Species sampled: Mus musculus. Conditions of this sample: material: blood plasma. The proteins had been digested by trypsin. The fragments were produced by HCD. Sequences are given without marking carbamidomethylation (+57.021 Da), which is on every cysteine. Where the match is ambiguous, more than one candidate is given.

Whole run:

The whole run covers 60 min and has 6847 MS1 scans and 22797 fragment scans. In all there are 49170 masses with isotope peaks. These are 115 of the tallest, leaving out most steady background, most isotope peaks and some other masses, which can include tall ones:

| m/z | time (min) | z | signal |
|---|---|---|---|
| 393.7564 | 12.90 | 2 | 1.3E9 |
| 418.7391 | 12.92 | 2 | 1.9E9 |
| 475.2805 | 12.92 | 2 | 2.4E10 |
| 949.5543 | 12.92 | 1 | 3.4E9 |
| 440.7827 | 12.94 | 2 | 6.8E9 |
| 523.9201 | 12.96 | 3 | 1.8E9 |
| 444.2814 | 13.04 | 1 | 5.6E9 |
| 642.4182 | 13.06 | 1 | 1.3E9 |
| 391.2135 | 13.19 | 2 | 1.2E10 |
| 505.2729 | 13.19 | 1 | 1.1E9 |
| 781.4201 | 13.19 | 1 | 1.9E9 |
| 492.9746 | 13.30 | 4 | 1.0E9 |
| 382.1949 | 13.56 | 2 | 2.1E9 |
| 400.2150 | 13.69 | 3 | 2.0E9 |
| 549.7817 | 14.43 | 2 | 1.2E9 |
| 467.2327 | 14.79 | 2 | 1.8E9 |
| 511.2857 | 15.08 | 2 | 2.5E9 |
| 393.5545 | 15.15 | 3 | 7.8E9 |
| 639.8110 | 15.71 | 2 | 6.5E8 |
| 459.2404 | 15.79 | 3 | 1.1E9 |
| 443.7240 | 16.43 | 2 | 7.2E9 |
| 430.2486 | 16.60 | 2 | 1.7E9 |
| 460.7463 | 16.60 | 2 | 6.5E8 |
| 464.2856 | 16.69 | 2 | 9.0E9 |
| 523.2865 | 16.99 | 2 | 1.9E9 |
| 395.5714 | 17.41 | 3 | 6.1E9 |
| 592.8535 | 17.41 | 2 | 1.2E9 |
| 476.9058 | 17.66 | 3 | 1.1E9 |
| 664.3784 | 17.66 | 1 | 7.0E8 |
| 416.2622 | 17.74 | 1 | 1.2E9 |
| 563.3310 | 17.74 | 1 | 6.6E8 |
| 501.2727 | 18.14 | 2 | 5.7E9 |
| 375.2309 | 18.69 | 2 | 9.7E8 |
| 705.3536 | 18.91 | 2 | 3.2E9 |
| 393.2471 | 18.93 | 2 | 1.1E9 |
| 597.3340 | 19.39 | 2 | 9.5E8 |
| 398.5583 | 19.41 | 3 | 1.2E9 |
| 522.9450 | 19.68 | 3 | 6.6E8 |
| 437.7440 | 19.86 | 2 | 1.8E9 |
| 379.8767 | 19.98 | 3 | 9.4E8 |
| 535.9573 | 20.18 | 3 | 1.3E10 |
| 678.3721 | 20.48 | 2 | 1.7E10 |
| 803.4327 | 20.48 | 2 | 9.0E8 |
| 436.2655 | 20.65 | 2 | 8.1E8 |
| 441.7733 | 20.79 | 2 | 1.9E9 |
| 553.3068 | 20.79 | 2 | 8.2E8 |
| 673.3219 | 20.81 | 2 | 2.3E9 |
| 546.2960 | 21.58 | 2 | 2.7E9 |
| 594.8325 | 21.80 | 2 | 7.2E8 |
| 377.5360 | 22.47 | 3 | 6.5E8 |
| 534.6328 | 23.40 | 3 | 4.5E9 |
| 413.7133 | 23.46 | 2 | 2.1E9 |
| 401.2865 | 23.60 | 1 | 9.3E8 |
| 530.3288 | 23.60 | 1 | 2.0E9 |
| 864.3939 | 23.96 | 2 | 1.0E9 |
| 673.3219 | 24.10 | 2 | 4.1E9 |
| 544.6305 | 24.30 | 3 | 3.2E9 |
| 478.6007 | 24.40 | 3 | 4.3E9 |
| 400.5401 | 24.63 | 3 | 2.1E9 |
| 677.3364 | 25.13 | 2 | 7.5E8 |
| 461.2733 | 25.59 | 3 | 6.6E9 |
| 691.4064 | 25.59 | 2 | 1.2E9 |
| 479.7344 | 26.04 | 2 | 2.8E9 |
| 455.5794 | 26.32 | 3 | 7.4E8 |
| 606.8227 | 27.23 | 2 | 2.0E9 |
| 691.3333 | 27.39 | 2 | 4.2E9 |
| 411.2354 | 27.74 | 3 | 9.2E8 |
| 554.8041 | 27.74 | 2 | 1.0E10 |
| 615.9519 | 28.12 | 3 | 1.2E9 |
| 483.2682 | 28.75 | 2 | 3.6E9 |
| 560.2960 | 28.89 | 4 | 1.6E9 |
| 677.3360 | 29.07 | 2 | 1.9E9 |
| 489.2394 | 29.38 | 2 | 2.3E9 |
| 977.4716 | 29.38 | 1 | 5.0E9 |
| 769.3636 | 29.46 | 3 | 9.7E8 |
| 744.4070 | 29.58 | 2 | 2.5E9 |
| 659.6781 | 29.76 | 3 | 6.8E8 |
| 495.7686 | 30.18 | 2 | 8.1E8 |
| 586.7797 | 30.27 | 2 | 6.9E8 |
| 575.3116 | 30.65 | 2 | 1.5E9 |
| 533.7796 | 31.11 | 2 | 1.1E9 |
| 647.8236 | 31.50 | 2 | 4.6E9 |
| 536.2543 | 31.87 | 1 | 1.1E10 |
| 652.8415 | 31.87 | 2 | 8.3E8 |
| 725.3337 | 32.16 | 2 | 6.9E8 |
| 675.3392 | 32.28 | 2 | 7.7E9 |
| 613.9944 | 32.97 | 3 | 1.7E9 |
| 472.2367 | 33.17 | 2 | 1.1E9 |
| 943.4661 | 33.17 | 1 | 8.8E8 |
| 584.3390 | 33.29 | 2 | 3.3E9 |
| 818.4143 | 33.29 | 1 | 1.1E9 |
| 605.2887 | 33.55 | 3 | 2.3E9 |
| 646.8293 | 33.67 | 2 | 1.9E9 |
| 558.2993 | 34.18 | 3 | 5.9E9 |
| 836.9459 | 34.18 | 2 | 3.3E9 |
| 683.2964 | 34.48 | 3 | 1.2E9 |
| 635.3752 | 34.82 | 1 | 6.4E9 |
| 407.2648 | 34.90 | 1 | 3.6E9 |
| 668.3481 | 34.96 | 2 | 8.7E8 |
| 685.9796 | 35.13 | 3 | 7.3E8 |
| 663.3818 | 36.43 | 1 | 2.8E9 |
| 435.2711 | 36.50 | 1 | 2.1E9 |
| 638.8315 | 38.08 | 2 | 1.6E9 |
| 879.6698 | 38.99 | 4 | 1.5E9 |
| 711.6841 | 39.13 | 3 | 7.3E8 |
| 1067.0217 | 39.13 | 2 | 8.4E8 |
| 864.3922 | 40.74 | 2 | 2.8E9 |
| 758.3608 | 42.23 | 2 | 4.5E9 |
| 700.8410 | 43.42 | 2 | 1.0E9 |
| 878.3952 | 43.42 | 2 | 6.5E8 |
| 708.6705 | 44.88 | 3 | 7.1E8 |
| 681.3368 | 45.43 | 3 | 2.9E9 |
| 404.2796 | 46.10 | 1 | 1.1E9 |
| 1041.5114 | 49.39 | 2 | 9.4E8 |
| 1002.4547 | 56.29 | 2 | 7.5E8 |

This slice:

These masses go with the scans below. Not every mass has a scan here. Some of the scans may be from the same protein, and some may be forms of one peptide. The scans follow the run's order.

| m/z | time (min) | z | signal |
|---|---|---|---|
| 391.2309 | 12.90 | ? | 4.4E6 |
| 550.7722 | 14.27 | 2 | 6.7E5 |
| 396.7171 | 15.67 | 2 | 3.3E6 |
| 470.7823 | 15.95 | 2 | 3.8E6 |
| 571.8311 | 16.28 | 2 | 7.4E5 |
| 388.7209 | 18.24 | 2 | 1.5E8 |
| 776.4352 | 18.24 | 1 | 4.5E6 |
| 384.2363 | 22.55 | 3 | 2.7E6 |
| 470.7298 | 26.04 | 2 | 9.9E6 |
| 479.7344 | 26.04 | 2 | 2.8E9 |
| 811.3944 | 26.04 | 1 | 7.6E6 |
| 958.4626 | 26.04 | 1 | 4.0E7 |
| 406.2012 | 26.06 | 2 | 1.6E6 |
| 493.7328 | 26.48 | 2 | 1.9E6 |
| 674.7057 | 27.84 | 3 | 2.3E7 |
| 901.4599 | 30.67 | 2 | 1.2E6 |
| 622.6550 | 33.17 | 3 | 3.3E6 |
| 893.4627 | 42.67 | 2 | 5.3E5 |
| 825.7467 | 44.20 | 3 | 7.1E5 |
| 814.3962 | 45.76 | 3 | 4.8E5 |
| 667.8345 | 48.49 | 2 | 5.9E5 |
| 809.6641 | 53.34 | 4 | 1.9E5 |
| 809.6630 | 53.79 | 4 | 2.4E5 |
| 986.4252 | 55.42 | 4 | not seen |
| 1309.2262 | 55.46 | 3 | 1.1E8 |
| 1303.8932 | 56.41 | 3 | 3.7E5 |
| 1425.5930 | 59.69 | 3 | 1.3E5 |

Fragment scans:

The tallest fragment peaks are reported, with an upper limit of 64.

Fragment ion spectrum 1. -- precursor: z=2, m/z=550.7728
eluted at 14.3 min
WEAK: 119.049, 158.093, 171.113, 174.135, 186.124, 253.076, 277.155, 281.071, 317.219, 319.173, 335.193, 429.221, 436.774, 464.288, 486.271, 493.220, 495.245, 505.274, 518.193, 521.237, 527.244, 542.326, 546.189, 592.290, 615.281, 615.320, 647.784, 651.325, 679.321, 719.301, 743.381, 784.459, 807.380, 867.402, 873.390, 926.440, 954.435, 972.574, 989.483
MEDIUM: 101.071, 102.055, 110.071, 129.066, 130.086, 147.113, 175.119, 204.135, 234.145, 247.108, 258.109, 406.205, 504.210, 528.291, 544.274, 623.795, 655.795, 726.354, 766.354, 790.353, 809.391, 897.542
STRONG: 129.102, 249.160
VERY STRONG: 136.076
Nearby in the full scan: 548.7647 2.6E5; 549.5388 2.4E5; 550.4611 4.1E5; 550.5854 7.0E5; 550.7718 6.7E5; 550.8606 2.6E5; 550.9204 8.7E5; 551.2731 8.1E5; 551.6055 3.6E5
Suggested sequence: RW(diox)IYDTSK, very likely, 85%
Protein: Ig kappa chain V-VI region NQ2-48.2.2 (P04941)
Annotation: y1-H2O+ = 129.10, y1-NH3+ = 130.09, imm(Y) = 136.08, y1+ = 147.11, y2+ = 234.15, y3+ = 335.19, b4+ = 651.33, b5+ = 766.35, b6+ = 867.40, a7+ = 926.44, b7+ = 954.44

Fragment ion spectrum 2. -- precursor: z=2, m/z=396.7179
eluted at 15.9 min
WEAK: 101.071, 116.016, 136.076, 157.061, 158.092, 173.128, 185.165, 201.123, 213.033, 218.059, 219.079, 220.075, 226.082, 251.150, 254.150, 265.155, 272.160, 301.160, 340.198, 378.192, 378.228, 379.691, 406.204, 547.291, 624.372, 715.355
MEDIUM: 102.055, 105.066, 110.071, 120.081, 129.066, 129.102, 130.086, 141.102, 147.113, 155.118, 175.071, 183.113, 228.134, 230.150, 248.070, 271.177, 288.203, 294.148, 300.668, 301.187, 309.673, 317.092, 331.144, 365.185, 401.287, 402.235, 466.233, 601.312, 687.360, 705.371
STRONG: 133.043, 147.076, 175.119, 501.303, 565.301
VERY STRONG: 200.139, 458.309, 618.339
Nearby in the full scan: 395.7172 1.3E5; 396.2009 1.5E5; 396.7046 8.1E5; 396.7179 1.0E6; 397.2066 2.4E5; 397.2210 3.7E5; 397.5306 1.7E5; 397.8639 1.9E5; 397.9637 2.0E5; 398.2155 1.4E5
Suggested sequence: NIVTAM(ox)K, very likely, 90%
Protein: Flavin reductase (NADPH) (Blvrb, Q923D2)
Annotation: y1-H2O+ = 129.10, y1-NH3+ = 130.09, y1+ = 147.11, a2+ = 200.14, b2+ = 228.13, y2-CH4SO+ = 230.15, internal VTA-H2O = 254.15, internal VTA = 272.16, y2+ = 294.15, y3-CH4SO+ = 301.19, y3+ = 365.19, y4-CH4SO+ = 402.24, y4+ = 466.23, y5-CH4SO+ = 501.30, y5-H2O+ = 547.29, y5+ = 565.30

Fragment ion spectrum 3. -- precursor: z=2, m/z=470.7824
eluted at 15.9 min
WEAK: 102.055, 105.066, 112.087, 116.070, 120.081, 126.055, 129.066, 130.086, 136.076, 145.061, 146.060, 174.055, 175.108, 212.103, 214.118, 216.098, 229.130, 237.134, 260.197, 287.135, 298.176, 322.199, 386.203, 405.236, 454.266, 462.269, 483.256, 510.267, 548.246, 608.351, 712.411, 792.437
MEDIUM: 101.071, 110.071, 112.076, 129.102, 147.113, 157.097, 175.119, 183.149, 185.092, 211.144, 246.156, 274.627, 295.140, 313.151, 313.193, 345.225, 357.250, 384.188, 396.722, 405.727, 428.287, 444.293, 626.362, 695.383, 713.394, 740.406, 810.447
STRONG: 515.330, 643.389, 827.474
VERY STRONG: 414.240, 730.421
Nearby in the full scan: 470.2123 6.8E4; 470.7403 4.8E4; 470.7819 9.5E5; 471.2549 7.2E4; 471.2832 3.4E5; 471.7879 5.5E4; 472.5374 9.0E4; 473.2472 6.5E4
Suggested sequence: IPSQAVVAR, likely, 75%
Annotation: imm(Q) = 101.07, imm(R-NH3) = 112.09, internal PS-CO = 157.10, y1+ = 175.12, a2+ = 183.15, internal PS = 185.09, b2+ = 211.14, internal SQ = 216.10, y2-NH3+ = 229.13, y2+ = 246.16, internal SQA = 287.14, internal PSQ-H2O = 295.14, b3+ = 298.18, internal PSQ = 313.15, y6++ = 322.20, y3+ = 345.23, internal PSQA = 384.19, internal SQAV = 386.20, y8-H2O++ = 405.24, y8-NH3++ = 405.73, y8++ = 414.24, y4+ = 444.29, parent-NH3++ = 462.27, internal PSQAV = 483.26, y5+ = 515.33, y6-NH3+ = 626.36, y6+ = 643.39, y7-H2O+ = 712.41, y7-NH3+ = 713.39, y7+ = 730.42, y8-NH3+ = 810.45, y8+ = 827.47

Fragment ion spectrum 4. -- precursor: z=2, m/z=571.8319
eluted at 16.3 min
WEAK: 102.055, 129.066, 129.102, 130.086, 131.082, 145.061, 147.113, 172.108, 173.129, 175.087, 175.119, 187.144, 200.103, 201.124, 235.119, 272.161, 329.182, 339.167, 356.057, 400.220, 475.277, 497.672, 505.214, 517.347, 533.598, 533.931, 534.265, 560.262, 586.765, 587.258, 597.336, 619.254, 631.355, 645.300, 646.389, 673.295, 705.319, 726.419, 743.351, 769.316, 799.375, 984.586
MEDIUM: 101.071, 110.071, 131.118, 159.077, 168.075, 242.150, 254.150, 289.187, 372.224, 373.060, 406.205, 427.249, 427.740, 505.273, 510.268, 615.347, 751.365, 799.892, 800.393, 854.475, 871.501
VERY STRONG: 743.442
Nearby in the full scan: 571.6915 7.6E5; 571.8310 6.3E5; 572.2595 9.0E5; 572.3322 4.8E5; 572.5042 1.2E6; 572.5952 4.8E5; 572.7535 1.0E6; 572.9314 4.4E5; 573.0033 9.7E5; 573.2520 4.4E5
Suggested sequence: ASLQPETLRK, near certain, 99%
Protein: Serine (or cysteine) peptidase inhibitor, clade A, member 3K (Serpina3k, A0A0R4J0I1) (or a close relative)
Annotation: imm(Q) = 101.07, imm(E) = 102.06, y1-H2O+ = 129.10, y1-NH3+ = 130.09, a2+ = 131.08, y1+ = 147.11, b2+ = 159.08, internal SL-CO = 173.13, internal SL = 201.12, internal LQ = 242.15, b3-H2O+ = 254.15, b3+ = 272.16, internal SLQ = 329.18, y6++ = 372.22, b4+ = 400.22, y7-H2O++ = 427.25, y7-NH3++ = 427.74, y4+ = 517.35, internal PETLR = 597.34, y5+ = 646.39, y6-NH3+ = 726.42, y6+ = 743.44, y7-NH3+ = 854.48, y7+ = 871.50, y8+ = 984.59

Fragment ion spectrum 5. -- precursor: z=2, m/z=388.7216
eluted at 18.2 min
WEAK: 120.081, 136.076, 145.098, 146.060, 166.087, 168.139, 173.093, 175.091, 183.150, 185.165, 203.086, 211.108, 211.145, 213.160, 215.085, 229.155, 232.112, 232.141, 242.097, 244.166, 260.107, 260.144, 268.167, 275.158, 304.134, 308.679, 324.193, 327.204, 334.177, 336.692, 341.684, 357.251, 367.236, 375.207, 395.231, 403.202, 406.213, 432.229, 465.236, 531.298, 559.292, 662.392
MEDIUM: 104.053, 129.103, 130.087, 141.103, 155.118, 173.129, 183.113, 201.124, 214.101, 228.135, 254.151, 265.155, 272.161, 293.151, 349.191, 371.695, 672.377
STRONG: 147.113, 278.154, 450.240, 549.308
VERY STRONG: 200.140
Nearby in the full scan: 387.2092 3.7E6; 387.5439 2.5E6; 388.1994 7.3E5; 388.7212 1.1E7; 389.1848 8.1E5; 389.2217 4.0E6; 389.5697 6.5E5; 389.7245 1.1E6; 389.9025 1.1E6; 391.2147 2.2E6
Compared with scan 2, this peptide measures about 15.99 Da lighter. The peaks in common include scan 2's b2+ and y1+. Shifted by that mass: that scan's y2+ to 278.15, y3+ to 349.19, y4+ to 450.24, y5+ to 549.31.
Suggested sequence: NIVTAMK, near certain, 99%
Protein: Flavin reductase (NADPH) (Blvrb, Q923D2)
Annotation: imm(M) = 104.05, y1-H2O+ = 129.10, y1-NH3+ = 130.09, internal TA-CO = 145.10, y1+ = 147.11, internal TA = 173.09, internal VT-CO = 173.13, internal AM-CO = 175.09, internal VT-H2O = 183.11, internal IV-CO = 185.17, a2+ = 200.14, internal VT = 201.12, internal AM = 203.09, b2-NH3+ = 211.11, internal IV = 213.16, b2+ = 228.14, internal VTA-H2O = 254.15, y2-H2O+ = 260.14, internal VTA = 272.16, y5++ = 275.16, y2+ = 278.15, internal TAM = 304.13, b3+ = 327.20, y3+ = 349.19, internal VTAM = 403.20, y4-H2O+ = 432.23, y4+ = 450.24, y5-H2O+ = 531.30, y5+ = 549.31, y6+ = 662.39

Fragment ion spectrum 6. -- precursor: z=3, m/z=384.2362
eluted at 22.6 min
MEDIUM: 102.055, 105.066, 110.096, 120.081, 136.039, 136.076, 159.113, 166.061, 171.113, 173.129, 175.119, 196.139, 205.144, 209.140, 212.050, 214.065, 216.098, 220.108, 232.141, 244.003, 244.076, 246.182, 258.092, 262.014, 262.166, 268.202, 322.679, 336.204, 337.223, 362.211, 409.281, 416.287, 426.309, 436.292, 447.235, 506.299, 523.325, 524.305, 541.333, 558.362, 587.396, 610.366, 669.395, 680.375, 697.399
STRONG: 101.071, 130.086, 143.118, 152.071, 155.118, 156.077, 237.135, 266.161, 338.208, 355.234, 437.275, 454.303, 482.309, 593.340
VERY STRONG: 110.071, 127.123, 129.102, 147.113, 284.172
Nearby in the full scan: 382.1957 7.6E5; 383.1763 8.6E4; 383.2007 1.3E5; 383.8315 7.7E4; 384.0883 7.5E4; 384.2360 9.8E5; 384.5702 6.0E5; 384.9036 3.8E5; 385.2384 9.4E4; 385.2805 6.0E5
Suggested sequence: (+26)-KLSVSQVVHK, very likely, 90%
Protein: Serine (or cysteine) peptidase inhibitor, clade A, member 3K (Serpina3k, A0A0R4J0I1)
Annotation: imm(Q) = 101.07, imm(H) = 110.07, a1+ = 127.12, y1-H2O+ = 129.10, y1-NH3+ = 130.09, y1+ = 147.11, b1+ = 155.12, internal VH-CO = 209.14, internal SQ = 216.10, internal VH = 237.14, b5-H2O++ = 262.17, y2-H2O+ = 266.16, b2+ = 268.20, y2+ = 284.17, internal VVH = 336.20, b3-H2O+ = 337.22, b3-NH3+ = 338.21, b3+ = 355.23, a4+ = 426.31, b4-H2O+ = 436.29, b4-NH3+ = 437.28, b4+ = 454.30, y4+ = 482.31, b5-H2O+ = 523.33, b5-NH3+ = 524.31, b5+ = 541.33, y5-NH3+ = 593.34, y5+ = 610.37, b6+ = 669.40, y6-NH3+ = 680.38, y6+ = 697.40

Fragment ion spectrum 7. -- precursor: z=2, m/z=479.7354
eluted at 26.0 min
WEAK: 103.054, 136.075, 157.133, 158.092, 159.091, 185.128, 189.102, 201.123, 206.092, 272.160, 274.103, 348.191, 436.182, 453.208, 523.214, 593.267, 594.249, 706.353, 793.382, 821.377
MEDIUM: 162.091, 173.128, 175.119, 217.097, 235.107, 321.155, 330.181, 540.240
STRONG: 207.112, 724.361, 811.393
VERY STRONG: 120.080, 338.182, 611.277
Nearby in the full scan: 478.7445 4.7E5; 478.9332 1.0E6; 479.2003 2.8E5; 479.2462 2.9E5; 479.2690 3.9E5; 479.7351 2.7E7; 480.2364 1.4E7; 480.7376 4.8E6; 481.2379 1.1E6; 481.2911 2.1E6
Suggested sequence: FSIASDYR, near certain, 99%
Protein: Serine (or cysteine) peptidase inhibitor, clade A, member 3K (Serpina3k, A0A0R4J0I1)
Annotation: imm(F) = 120.08, imm(Y) = 136.08, internal IA-CO = 157.13, y1-NH3+ = 158.09, internal SI-CO = 173.13, y1+ = 175.12, internal IA = 185.13, internal SI = 201.12, a2+ = 207.11, b2-H2O+ = 217.10, b2+ = 235.11, internal SIA = 272.16, internal ASD = 274.10, y2-NH3+ = 321.16, b3-H2O+ = 330.18, y2+ = 338.18, b3+ = 348.19, y3-NH3+ = 436.18, y3+ = 453.21, y4-NH3+ = 523.21, y4+ = 540.24, y5-H2O+ = 593.27, y5-NH3+ = 594.25, y5+ = 611.28, y6-H2O+ = 706.35, y6+ = 724.36, y7-H2O+ = 793.38, y7+ = 811.39

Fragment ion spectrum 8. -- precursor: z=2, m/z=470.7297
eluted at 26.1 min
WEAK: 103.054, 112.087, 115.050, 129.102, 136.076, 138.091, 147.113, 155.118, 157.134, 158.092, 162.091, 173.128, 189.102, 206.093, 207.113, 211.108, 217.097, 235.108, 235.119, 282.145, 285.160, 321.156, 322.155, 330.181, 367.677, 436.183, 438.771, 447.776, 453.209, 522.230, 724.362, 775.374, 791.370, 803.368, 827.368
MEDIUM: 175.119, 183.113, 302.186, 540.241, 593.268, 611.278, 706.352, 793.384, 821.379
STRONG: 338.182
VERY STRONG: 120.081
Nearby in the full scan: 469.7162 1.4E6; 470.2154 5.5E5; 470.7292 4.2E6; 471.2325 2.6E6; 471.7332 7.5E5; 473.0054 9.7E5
Against scan 7, this peptide measures about 18.01 Da lighter. The peaks in common include that scan's y1+, y2+, y3+, y4+, y5+ and y6+. Shifted by that mass: scan 7's b2+ to 217.10, b3+ to 330.18, y7+ to 793.38.
Suggested sequence: FS(-h2o)IASDYR, likely, 70%
Protein: Serine (or cysteine) peptidase inhibitor, clade A, member 3K (Serpina3k, A0A0R4J0I1), if the peptide is right
Annotation: imm(R-NH3) = 112.09, imm(F) = 120.08, imm(Y) = 136.08, internal S(-h2o)I-CO = 155.12, y1-NH3+ = 158.09, y1+ = 175.12, internal S(-h2o)I = 183.11, a2+ = 189.10, b2+ = 217.10, a3+ = 302.19, y2-NH3+ = 321.16, b3+ = 330.18, y2+ = 338.18, y3-NH3+ = 436.18, y3+ = 453.21, y4-H2O+ = 522.23, y4+ = 540.24, y5-H2O+ = 593.27, y5+ = 611.28, y6-H2O+ = 706.35, y6+ = 724.36, y7-H2O+ = 775.37, y7+ = 793.38

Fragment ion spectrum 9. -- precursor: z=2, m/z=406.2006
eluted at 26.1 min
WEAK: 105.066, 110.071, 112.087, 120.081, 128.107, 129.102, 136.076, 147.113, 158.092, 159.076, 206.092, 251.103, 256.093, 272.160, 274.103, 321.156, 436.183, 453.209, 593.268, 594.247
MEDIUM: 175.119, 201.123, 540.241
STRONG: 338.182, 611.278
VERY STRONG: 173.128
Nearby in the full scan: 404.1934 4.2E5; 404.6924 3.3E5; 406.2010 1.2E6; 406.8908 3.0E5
Relative to scan 7, this peptide measures about 147.07 Da lighter. The two peak together, so the shorter may have broken off the longer in the ion source. Recurring here: scan 7's y1+, y2+, y3+, y4+ and y5+. Shifted by that mass: scan 7's b3+ to 201.12 (b2+ here).
Suggested sequence: SIASDYR, near certain, 99%
Protein: Serine (or cysteine) peptidase inhibitor, clade A, member 3K (Serpina3k, A0A0R4J0I1)
Annotation: imm(R-NH3) = 112.09, imm(Y) = 136.08, y1-NH3+ = 158.09, internal AS = 159.08, a2+ = 173.13, y1+ = 175.12, b2+ = 201.12, internal ASD-H2O = 256.09, b3+ = 272.16, internal ASD = 274.10, y2-NH3+ = 321.16, y2+ = 338.18, y3-NH3+ = 436.18, y3+ = 453.21, y4+ = 540.24, y5-H2O+ = 593.27, y5-NH3+ = 594.25, y5+ = 611.28

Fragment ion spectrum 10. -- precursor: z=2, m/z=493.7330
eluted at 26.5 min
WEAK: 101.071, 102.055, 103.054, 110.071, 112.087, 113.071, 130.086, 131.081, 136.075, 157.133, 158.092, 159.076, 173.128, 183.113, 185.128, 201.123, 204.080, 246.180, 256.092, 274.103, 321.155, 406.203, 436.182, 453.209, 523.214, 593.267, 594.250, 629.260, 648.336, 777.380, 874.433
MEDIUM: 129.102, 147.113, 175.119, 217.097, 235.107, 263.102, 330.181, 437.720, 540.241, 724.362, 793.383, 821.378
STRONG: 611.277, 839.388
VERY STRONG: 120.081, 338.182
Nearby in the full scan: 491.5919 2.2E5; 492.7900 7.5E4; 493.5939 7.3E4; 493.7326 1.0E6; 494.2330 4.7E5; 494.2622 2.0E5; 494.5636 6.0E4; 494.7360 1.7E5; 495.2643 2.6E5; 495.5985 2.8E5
Compared with scan 7, the neutral mass is about 28.00 Da heavier. Shared peaks include scan 7's y1+, y2+, y3+, y4+, y5+ and y6+. Shifted by that mass: scan 7's b2+ to 263.10, y7+ to 839.39.
Suggested sequence: FS(fo)IASDYR, likely, 80% or (fo)-FSIASDYR, long shot, 10%
Protein: Serine (or cysteine) peptidase inhibitor, clade A, member 3K (Serpina3k, A0A0R4J0I1)
Annotation, taking the likeliest candidate: imm(R-NH3) = 112.09, imm(F) = 120.08, internal AS-CO = 131.08, imm(Y) = 136.08, internal IA-CO = 157.13, y1-NH3+ = 158.09, internal AS = 159.08, y1+ = 175.12, internal IA = 185.13, a2+ = 235.11, internal ASD-H2O = 256.09, b2+ = 263.10, internal ASD = 274.10, y2-NH3+ = 321.16, y2+ = 338.18, y3-NH3+ = 436.18, y3+ = 453.21, y4-NH3+ = 523.21, y4+ = 540.24, y5-H2O+ = 593.27, y5-NH3+ = 594.25, y5+ = 611.28, y6+ = 724.36, y7-H2O+ = 821.38, y7+ = 839.39

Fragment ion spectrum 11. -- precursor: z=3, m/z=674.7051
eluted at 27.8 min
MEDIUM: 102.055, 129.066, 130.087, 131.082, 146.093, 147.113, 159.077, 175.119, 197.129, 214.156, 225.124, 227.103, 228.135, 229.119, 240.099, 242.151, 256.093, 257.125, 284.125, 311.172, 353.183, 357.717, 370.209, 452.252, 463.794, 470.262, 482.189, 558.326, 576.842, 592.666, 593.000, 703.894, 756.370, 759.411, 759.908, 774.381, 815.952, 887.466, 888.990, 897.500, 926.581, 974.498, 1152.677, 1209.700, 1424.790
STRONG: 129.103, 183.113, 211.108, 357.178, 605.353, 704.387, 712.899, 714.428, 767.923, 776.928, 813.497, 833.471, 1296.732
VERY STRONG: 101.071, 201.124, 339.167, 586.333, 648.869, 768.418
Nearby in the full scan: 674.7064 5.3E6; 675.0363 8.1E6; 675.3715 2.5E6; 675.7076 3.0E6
Suggested sequence: EVQLQQSGPELVKPGAS(fo)VK, very likely, 85%
Protein: Igh protein (Igh, Q91WR1) (or a close relative)
Annotation: imm(Q) = 101.07, a1+ = 102.06, internal GA = 129.07, y1-H2O+ = 129.10, y1-NH3+ = 130.09, y1+ = 147.11, a2+ = 201.12, b2-H2O+ = 211.11, internal QL-CO = 214.16, internal PE = 227.10, internal VQ = 228.14, b2+ = 229.12, internal QL = 242.15, internal QQ = 257.13, internal GPE = 284.13, b3-H2O+ = 339.17, b3+ = 357.18, y7++ = 357.72, b4-H2O+ = 452.25, y9++ = 463.79, b4+ = 470.26, y11++ = 576.84, y6+ = 586.33, y12++ = 605.35, y13++ = 648.87, y14-H2O++ = 703.89, y14-NH3++ = 704.39, y14++ = 712.90, y7+ = 714.43, y15-H2O++ = 767.92, y15-NH3++ = 768.42, y15++ = 776.93, y8+ = 813.50, y16++ = 833.47, y17-NH3++ = 888.99, y17++ = 897.50, y9+ = 926.58, y11+ = 1152.68, y12+ = 1209.70, y13+ = 1296.73, y14+ = 1424.79

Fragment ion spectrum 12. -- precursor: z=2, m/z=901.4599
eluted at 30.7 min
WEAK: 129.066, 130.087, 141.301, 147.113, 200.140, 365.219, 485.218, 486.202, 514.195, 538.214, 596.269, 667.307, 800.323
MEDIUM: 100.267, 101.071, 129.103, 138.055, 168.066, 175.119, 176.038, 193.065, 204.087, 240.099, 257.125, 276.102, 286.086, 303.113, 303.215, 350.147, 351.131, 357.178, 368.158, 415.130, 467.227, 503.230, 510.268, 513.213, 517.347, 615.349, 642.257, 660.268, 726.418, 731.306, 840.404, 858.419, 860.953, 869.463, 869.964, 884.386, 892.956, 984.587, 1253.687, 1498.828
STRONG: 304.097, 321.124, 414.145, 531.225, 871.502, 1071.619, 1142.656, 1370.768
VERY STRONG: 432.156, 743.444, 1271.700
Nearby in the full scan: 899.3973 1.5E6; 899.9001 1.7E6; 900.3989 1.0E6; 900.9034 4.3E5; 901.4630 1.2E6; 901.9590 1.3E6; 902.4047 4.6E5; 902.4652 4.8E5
Against scan 4, this peptide measures about 659.26 Da heavier. The peaks in common include that scan's y1+, y4+, y6+, y7+ and y8+.
Suggested sequence: (fo)-M(ox)QQVEASLQPETLRK, very likely, 90%
Protein: Serine (or cysteine) peptidase inhibitor, clade A, member 3K (Serpina3k, A0A0R4J0I1) (or a close relative)
Annotation: imm(Q) = 101.07, y1-H2O+ = 129.10, y1-NH3+ = 130.09, y1+ = 147.11, b1+ = 176.04, b2-CH4SO+ = 240.10, internal QQ = 257.13, a2+ = 276.10, b2-H2O+ = 286.09, y2+ = 303.22, b2+ = 304.10, internal QVE = 357.18, b3-CH4SO+ = 368.16, b3-H2O+ = 414.15, b3-NH3+ = 415.13, b3+ = 432.16, b4-CH4SO+ = 467.23, a4+ = 503.23, b4-H2O+ = 513.21, b4-NH3+ = 514.20, y4+ = 517.35, b4+ = 531.23, b5-CH4SO+ = 596.27, b5-H2O+ = 642.26, b5+ = 660.27, b6-CH4SO+ = 667.31, y6-NH3+ = 726.42, b6+ = 731.31, y6+ = 743.44, b7-H2O+ = 800.32, parent-CH4SO++ = 869.46, parent-CH4SO++ 13C = 869.96, y7+ = 871.50, parent-NH3++ = 892.96, y8+ = 984.59, y9+ = 1071.62, y10+ = 1142.66, y11-H2O+ = 1253.69, y11+ = 1271.70, y12+ = 1370.77, y13+ = 1498.83

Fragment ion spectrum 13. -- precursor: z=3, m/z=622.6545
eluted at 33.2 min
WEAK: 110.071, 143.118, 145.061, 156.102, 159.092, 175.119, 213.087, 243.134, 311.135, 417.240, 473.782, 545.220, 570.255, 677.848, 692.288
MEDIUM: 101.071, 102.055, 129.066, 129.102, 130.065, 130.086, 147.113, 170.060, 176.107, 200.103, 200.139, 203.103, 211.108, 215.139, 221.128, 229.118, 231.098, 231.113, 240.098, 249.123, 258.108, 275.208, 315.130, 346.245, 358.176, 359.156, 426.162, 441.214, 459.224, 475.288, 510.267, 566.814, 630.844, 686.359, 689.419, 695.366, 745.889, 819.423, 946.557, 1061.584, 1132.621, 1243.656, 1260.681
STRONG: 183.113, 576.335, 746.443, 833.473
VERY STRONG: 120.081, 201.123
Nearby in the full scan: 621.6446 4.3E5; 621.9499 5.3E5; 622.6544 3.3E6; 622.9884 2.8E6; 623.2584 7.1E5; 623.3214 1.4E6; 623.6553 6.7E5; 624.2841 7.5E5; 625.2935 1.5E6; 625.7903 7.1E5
Suggested sequence: EVFTEQADLSGITEAKK, near certain, 99%
Protein: Serine (or cysteine) peptidase inhibitor, clade A, member 3K (Serpina3k, A0A0R4J0I1)
Annotation: imm(Q) = 101.07, a1+ = 102.06, imm(F) = 120.08, y1-H2O+ = 129.10, y1-NH3+ = 130.09, internal SG = 145.06, y1+ = 147.11, internal QA = 200.10, internal AK = 200.14, a2+ = 201.12, internal TE-CO = 203.10, b2-H2O+ = 211.11, internal TE-H2O = 213.09, internal IT = 215.14, internal FT-CO = 221.13, b2+ = 229.12, internal TE = 231.10, internal FT-H2O = 231.11, internal EQ-H2O = 240.10, internal FT = 249.12, internal EQ = 258.11, y2+ = 275.21, internal QAD = 315.13, y3+ = 346.25, b3-H2O+ = 358.18, internal TEQ = 359.16, y8++ = 417.24, b4-H2O+ = 459.22, y9++ = 473.78, y4+ = 475.29, y11++ = 566.81, y5+ = 576.34, y12++ = 630.84, y13-H2O++ = 686.36, y6+ = 689.42, y13++ = 695.37, y14++ = 745.89, y7+ = 746.44, y15++ = 819.42, y8+ = 833.47, y9+ = 946.56, y10+ = 1061.58, y11+ = 1132.62, y12-NH3+ = 1243.66, y12+ = 1260.68

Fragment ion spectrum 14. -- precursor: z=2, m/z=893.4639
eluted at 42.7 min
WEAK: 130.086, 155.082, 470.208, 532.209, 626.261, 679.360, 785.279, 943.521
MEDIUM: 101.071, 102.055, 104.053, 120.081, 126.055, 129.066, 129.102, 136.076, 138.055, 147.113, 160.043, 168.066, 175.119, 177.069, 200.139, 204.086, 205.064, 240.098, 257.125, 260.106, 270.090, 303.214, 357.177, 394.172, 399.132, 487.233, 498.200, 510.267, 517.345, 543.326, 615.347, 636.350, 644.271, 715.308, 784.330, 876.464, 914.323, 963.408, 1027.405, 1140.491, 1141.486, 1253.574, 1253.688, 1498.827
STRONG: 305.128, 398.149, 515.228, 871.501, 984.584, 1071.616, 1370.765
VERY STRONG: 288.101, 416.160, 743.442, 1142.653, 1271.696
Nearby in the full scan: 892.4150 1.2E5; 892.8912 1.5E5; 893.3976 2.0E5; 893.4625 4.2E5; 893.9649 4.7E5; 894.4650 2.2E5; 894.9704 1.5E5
Relative to scan 12, the neutral mass is about 15.99 Da lighter. Recurring here: scan 12's y6+, y7+, y8+, y9+, y10+, y11+, y12+ and y13+. Moved by the same mass: scan 12's b1+ to 160.04, b2+ to 288.10, b3+ to 416.16, b4+ to 515.23, b5+ to 644.27.
Suggested sequence: (fo)-MQQVEASLQPETLRK, very likely, 85%
Protein: Serine (or cysteine) peptidase inhibitor, clade A, member 3K (Serpina3k, A0A0R4J0I1) (or a close relative)
Annotation: imm(Q) = 101.07, imm(E) = 102.06, imm(M) = 104.05, y1-H2O+ = 129.10, y1-NH3+ = 130.09, y1+ = 147.11, b1+ = 160.04, internal QQ = 257.13, a2+ = 260.11, b2-H2O+ = 270.09, b2+ = 288.10, y2+ = 303.21, internal QVE = 357.18, b3-H2O+ = 398.15, b3-NH3+ = 399.13, b3+ = 416.16, a4+ = 487.23, b4-NH3+ = 498.20, b4+ = 515.23, y4+ = 517.35, b5-H2O+ = 626.26, y11++ = 636.35, b5+ = 644.27, b6+ = 715.31, y6+ = 743.44, b7-H2O+ = 784.33, y7+ = 871.50, y8+ = 984.58, y9+ = 1071.62, y10+ = 1142.65, y11-H2O+ = 1253.69, y11+ = 1271.70, y12+ = 1370.77, y13+ = 1498.83

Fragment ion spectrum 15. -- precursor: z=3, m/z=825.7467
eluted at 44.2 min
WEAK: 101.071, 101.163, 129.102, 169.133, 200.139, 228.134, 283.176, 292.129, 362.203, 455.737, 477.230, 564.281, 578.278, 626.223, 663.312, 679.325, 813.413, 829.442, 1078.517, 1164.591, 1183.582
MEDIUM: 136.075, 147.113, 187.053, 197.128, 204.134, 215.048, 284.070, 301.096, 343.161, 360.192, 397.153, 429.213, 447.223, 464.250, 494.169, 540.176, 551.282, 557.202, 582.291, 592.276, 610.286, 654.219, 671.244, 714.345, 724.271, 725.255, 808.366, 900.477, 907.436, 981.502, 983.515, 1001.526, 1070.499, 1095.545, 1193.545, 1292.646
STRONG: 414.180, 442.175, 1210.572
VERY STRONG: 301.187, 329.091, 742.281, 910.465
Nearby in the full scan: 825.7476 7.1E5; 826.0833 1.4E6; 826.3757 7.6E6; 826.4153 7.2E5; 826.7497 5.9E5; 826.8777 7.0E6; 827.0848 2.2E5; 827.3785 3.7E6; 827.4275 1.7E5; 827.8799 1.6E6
Suggested sequence: TLDRETIATYQLYVETTDASGK, very likely, 90%
Protein: Cadherin-13 (Cdh13, Q9WTR5)
Annotation: imm(Q) = 101.07, y1-H2O+ = 129.10, imm(Y) = 136.08, y1+ = 147.11, b2-H2O+ = 197.13, y2+ = 204.13, y4+ = 362.20, y5+ = 477.23, y6+ = 578.28, y7+ = 679.33, y8+ = 808.37, b7+ = 829.44, b8+ = 900.48, y9+ = 907.44, b9-H2O+ = 983.52, b9+ = 1001.53, y10+ = 1070.50, b10+ = 1164.59, y11+ = 1183.58, b11+ = 1292.65

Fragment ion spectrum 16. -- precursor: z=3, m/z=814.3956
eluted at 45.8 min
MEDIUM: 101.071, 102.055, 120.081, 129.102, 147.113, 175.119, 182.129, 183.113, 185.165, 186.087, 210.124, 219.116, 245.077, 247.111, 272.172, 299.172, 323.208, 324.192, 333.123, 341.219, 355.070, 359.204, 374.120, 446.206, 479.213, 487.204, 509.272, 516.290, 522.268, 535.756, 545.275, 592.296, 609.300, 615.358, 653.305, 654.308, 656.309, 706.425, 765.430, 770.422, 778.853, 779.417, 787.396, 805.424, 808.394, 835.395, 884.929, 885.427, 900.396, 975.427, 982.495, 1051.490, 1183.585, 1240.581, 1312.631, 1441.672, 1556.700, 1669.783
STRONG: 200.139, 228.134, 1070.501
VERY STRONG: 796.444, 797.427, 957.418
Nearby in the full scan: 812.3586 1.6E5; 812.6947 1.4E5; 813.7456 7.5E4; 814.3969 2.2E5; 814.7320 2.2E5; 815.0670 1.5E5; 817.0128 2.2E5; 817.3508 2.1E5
Suggested sequence: QVLGQM(ox)VIDEELLGD(-h2o)GHSYSPR, very likely, 85%
Protein: Proteasome subunit beta type-4 (Psmb4, P99026)
Annotation: a1+ = 101.07, imm(E) = 102.06, y1+ = 175.12, internal GQ = 186.09, a2+ = 200.14, b2-H2O+ = 210.12, internal M(ox)V-CO = 219.12, b2+ = 228.13, internal DE = 245.08, internal M(ox)V = 247.11, y2+ = 272.17, internal LGQ = 299.17, b3-H2O+ = 323.21, b3-NH3+ = 324.19, internal GQM(ox) = 333.12, b3+ = 341.22, y3+ = 359.20, internal DEE = 374.12, internal LGQM(ox) = 446.21, y9++ = 479.21, internal IDEE = 487.20, b5-NH3+ = 509.27, y4+ = 522.27, y10++ = 535.76, y11++ = 592.30, y5+ = 609.30, b6-NH3+ = 656.31, y14++ = 778.85, parent-H2O+++ = 808.39, y15++ = 835.40, y16++ = 884.93, y16++ 13C = 885.43, y8+ = 900.40, y9+ = 957.42, b9-H2O+ = 982.50, y10+ = 1070.50, y11+ = 1183.59, b11-H2O+ = 1240.58, y12+ = 1312.63, y13+ = 1441.67, y14+ = 1556.70, y15+ = 1669.78

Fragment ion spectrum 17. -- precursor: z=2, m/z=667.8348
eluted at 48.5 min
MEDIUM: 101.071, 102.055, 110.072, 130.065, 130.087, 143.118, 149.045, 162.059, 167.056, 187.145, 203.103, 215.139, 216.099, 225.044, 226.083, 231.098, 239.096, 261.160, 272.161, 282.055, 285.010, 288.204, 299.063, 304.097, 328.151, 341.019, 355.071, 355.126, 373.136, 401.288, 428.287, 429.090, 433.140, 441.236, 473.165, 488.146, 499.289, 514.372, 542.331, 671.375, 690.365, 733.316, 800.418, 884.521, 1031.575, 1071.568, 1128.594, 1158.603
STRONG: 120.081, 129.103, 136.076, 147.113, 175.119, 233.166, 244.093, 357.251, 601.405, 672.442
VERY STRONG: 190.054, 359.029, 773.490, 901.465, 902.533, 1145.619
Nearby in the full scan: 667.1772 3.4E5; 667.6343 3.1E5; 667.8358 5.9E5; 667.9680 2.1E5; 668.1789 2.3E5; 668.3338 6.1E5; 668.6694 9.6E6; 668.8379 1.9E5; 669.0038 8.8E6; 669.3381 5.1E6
Suggested sequence: no reliable match

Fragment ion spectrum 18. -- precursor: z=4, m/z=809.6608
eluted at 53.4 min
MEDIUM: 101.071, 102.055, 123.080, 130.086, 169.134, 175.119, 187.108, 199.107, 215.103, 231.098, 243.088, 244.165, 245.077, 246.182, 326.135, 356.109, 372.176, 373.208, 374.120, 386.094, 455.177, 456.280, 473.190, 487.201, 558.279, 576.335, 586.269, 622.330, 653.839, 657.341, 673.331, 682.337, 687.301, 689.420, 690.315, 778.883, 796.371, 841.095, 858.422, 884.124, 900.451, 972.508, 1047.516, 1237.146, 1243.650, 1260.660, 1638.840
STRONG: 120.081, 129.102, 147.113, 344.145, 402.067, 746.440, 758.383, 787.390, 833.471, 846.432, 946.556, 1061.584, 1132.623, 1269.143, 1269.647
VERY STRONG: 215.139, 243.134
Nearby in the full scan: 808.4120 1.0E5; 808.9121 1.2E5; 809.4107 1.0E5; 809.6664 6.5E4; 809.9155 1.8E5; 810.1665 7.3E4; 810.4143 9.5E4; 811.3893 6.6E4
Compared with scan 13, the neutral mass is about 1369.67 Da heavier. Shared peaks include scan 13's y1+, y5+, y6+, y7+, y8+, y9+, y10+ and y11+.
Suggested sequence: LEEDVLPEM(ox)GIKEVFTEQADLSGITEAKK, near certain, 99%
Protein: Serine (or cysteine) peptidase inhibitor, clade A, member 3K (Serpina3k, A0A0R4J0I1)
Annotation: imm(Q) = 101.07, imm(E) = 102.06, imm(F) = 120.08, y1-H2O+ = 129.10, y1-NH3+ = 130.09, y1+ = 147.11, internal DV-CO = 187.11, internal DV = 215.10, a2+ = 215.14, internal TE = 231.10, b2+ = 243.13, internal ED = 245.08, internal EDV-H2O = 326.14, internal EDV = 344.15, internal EED-H2O = 356.11, b3+ = 372.18, internal EED = 374.12, internal EEDV = 473.19, b4+ = 487.20, a5+ = 558.28, y5+ = 576.34, b5+ = 586.27, y12-NH3++ = 622.33, y6+ = 689.42, y7+ = 746.44, y8+ = 833.47, y23+++ = 846.43, y24+++ = 884.12, y9+ = 946.56, y10+ = 1061.58, y11+ = 1132.62, y23-CH4SO++ = 1237.15, y12-NH3+ = 1243.65, y23++ = 1269.14, y23++ 13C = 1269.65

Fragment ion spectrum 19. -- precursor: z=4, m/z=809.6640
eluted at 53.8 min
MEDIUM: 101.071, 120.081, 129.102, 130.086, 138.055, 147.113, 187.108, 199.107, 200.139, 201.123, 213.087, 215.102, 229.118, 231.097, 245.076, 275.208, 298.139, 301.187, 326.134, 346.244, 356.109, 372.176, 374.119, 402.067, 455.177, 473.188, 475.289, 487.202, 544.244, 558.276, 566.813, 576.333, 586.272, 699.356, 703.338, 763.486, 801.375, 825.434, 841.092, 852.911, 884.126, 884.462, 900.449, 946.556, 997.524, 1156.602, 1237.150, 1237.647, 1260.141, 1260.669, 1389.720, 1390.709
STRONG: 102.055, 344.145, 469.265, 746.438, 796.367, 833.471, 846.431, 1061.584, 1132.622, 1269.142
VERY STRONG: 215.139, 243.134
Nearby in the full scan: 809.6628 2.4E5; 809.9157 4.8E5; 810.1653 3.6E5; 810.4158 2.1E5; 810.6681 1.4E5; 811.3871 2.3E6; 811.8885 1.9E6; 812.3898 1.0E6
The same precursor as scan 18 and at about the same time. The peaks in common include that scan's y7+, y8+, y9+, y10+, y11+, y23++, y23+++ and y24+++.
Suggested sequence: LEEDVLPEM(ox)GIKEVFTEQADLSGITEAKK, near certain, 99%
Protein: Serine (or cysteine) peptidase inhibitor, clade A, member 3K (Serpina3k, A0A0R4J0I1)
Annotation: imm(Q) = 101.07, imm(E) = 102.06, imm(F) = 120.08, y1-H2O+ = 129.10, y1-NH3+ = 130.09, y1+ = 147.11, internal DV-CO = 187.11, internal AK = 200.14, internal LS = 201.12, internal TE-H2O = 213.09, internal DV = 215.10, a2+ = 215.14, internal EV = 229.12, internal TE = 231.10, b2+ = 243.13, internal ED = 245.08, y2+ = 275.21, internal EDV-H2O = 326.13, internal EDV = 344.15, y3+ = 346.24, internal EED-H2O = 356.11, b3+ = 372.18, internal EED = 374.12, internal EEDV = 473.19, y4+ = 475.29, b4+ = 487.20, internal PEM(ox)GI = 544.24, a5+ = 558.28, y11++ = 566.81, y5+ = 576.33, b5+ = 586.27, b6+ = 699.36, y7+ = 746.44, y8+ = 833.47, y23+++ = 846.43, y24+++ = 884.13, y24+++ 13C = 884.46, y9+ = 946.56, y18++ = 997.52, y10+ = 1061.58, y11+ = 1132.62, y23-CH4SO++ = 1237.15, y23-CH4SO++ 13C = 1237.65, y23-H2O++ = 1260.14, y12+ = 1260.67, y23++ = 1269.14, y13+ = 1389.72

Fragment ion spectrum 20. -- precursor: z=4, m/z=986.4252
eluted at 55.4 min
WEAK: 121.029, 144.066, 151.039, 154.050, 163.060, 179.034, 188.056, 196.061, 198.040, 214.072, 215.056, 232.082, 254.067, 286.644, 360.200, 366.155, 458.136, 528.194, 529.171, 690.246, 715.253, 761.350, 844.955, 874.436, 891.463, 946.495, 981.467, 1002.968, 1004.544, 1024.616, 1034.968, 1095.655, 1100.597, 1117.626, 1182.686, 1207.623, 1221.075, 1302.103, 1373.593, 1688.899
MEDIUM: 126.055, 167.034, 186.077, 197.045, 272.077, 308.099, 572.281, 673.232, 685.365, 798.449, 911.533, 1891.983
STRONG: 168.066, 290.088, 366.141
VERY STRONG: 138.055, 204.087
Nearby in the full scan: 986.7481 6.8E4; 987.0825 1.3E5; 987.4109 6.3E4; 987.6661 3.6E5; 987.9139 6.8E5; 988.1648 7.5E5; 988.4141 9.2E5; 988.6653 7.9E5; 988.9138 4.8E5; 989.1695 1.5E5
Suggested sequence: YTGN(HexNAc4Hex7NeuGc1)ASALLILPDQGR, very likely, 90%
Protein: Serine (or cysteine) peptidase inhibitor, clade A, member 3K (Serpina3k, A0A0R4J0I1)
Annotation: oxonium HexNAc fragment = 138.06, oxonium HexNAc fragment = 144.07, oxonium HexNAc-2H2O = 168.07, oxonium HexNAc-H2O = 186.08, oxonium HexNAc = 204.09, y5++ = 286.64, oxonium NeuGc-H2O = 290.09, oxonium NeuGc = 308.10, y3+ = 360.20, oxonium HexHexNAc = 366.14, oxonium Hex2HexNAc = 528.19, y5+ = 572.28, y6+ = 685.37, b8-NH3+ = 761.35, y7+ = 798.45, Y0++ = 844.96, b9-NH3+ = 874.44, b9+ = 891.46, y8+ = 911.53, Y1++ = 946.50, b10+ = 1004.54, y9+ = 1024.62, y10+ = 1095.66, b11-NH3+ = 1100.60, b11+ = 1117.63, y11+ = 1182.69, Y0+ = 1688.90, Y1+ = 1891.98

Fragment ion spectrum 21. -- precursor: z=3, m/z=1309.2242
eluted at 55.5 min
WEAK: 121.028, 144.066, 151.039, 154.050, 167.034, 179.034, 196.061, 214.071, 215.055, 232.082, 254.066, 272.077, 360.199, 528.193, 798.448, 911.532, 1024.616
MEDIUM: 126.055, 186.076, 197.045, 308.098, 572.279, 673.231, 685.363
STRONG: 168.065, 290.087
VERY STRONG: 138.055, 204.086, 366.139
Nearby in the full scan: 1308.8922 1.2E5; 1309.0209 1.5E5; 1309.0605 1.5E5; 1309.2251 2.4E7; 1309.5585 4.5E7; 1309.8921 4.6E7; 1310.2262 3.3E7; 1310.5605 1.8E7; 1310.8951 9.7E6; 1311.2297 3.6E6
Suggested sequence: not identified

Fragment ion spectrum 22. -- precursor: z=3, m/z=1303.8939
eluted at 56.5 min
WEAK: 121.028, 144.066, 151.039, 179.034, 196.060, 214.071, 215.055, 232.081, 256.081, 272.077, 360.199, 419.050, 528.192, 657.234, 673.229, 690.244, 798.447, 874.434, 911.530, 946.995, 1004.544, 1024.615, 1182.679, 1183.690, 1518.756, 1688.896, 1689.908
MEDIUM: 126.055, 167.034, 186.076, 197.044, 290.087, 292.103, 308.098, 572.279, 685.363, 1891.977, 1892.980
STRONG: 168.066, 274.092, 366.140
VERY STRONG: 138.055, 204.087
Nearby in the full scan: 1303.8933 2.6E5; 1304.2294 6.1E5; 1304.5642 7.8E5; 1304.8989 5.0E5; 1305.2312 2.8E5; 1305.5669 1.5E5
Suggested sequence: YTGN(HexNAc4Hex5NeuAc1NeuGc1)ASALLILPDQGR, very likely, 90%
Protein: Serine (or cysteine) peptidase inhibitor, clade A, member 3K (Serpina3k, A0A0R4J0I1)
Annotation: oxonium HexNAc fragment = 138.06, oxonium HexNAc fragment = 144.07, oxonium HexNAc-2H2O = 168.07, oxonium HexNAc-H2O = 186.08, oxonium HexNAc = 204.09, oxonium NeuAc-H2O = 274.09, oxonium NeuGc-H2O = 290.09, oxonium NeuAc = 292.10, oxonium NeuGc = 308.10, y3+ = 360.20, oxonium HexHexNAc = 366.14, oxonium Hex2HexNAc = 528.19, y5+ = 572.28, oxonium HexHexNAcNeuAc = 657.23, y6+ = 685.36, y7+ = 798.45, b9-NH3+ = 874.43, y8+ = 911.53, b10+ = 1004.54, y9+ = 1024.62, y11+ = 1182.68, y11+ 13C = 1183.69, Y0+ = 1688.90, Y0+ 13C = 1689.91, Y1+ = 1891.98, Y1+ 13C = 1892.98

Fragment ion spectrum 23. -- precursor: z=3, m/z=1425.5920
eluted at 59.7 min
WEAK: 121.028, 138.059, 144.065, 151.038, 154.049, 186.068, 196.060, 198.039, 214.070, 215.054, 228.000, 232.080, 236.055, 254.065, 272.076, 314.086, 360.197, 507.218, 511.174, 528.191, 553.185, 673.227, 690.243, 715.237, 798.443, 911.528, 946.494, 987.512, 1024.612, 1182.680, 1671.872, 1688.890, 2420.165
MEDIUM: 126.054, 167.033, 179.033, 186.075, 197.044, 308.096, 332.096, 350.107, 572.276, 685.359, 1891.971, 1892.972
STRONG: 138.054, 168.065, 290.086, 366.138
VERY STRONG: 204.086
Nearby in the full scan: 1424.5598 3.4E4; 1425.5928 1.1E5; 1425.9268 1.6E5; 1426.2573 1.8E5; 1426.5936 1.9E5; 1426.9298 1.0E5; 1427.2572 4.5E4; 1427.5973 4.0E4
Suggested sequence: YTGNASALLILPDQGR with an N-glycan of about 2586 Da, composition not settled, very likely, 90%
Protein: Serine (or cysteine) peptidase inhibitor, clade A, member 3K (Serpina3k, A0A0R4J0I1)
Annotation: oxonium HexNAc fragment = 138.05, oxonium HexNAc fragment = 144.07, oxonium HexNAc-2H2O = 168.07, oxonium HexNAc-H2O = 186.08, oxonium HexNAc = 204.09, oxonium NeuGc-H2O = 290.09, oxonium NeuGc = 308.10, y3+ = 360.20, oxonium HexHexNAc = 366.14, b5+ = 507.22, oxonium Hex2HexNAc = 528.19, y5+ = 572.28, y6+ = 685.36, y7+ = 798.44, y8+ = 911.53, Y1++ = 946.49, b10-NH3+ = 987.51, y9+ = 1024.61, y11+ = 1182.68, Y0+ = 1688.89, Y1+ = 1891.97, Y1+ 13C = 1892.97

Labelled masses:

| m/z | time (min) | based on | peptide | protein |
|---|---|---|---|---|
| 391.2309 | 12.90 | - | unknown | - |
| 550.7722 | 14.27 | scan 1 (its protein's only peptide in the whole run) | RW(diox)IYDTSK | Ig kappa chain V-VI region NQ2-48.2.2 (P04941) (rests on one peptide) |
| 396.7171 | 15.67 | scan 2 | NIVTAM(ox)K | Blvrb |
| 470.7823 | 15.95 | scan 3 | IPSQAVVAR (uncertain) | - |
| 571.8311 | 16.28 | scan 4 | ASLQPETLRK | Serpina3k (or a close relative) |
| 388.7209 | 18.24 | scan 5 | NIVTAMK | Blvrb |
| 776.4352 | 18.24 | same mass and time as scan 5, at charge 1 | NIVTAMK | Blvrb |
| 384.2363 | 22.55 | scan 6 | (+26)-KLSVSQVVHK | Serpina3k |
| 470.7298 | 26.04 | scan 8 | FS(-h2o)IASDYR (uncertain) | Serpina3k, if the peptide is right |
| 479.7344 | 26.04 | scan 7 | FSIASDYR | Serpina3k |
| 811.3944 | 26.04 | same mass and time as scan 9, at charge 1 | SIASDYR | Serpina3k |
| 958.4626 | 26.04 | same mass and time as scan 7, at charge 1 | FSIASDYR | Serpina3k |
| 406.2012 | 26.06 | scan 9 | SIASDYR | Serpina3k |
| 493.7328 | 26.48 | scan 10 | FS(fo)IASDYR (site uncertain) | Serpina3k |
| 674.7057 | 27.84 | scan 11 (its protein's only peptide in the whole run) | EVQLQQSGPELVKPGAS(fo)VK | Igh (or a close relative) (rests on one peptide) |
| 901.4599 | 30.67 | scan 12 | (fo)-M(ox)QQVEASLQPETLRK | Serpina3k (or a close relative) |
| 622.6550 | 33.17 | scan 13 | EVFTEQADLSGITEAKK | Serpina3k |
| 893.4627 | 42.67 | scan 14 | (fo)-MQQVEASLQPETLRK | Serpina3k (or a close relative) |
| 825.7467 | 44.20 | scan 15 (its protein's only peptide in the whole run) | TLDRETIATYQLYVETTDASGK | Cdh13 (rests on one peptide) |
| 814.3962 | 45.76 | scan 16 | QVLGQM(ox)VIDEELLGD(-h2o)GHSYSPR | Psmb4 |
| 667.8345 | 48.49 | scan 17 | unknown | - |
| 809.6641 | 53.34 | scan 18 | LEEDVLPEM(ox)GIKEVFTEQADLSGITEAKK | Serpina3k |
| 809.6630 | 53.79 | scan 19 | LEEDVLPEM(ox)GIKEVFTEQADLSGITEAKK | Serpina3k |
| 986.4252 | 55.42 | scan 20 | YTGN(HexNAc4Hex7NeuGc1)ASALLILPDQGR | Serpina3k |
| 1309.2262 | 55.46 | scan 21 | unknown | - |
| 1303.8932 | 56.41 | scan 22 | YTGN(HexNAc4Hex5NeuAc1NeuGc1)ASALLILPDQGR | Serpina3k |
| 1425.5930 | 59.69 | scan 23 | YTGNASALLILPDQGR, glycosylated (about 2586 Da of glycan, composition uncertain) | Serpina3k |

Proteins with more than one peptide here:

- Scans 4, 6, 7, 9, 10, 12, 13, 14, 18, 19, 20, 22 and 23: 8 peptides of Serine (or cysteine) peptidase inhibitor, clade A, member 3K (Serpina3k, A0A0R4J0I1). These scans cover residues 267-297 and 315-360 of its 418 residues. 2 of the peptides could also come from a close relative. Scan 8 may belong here too.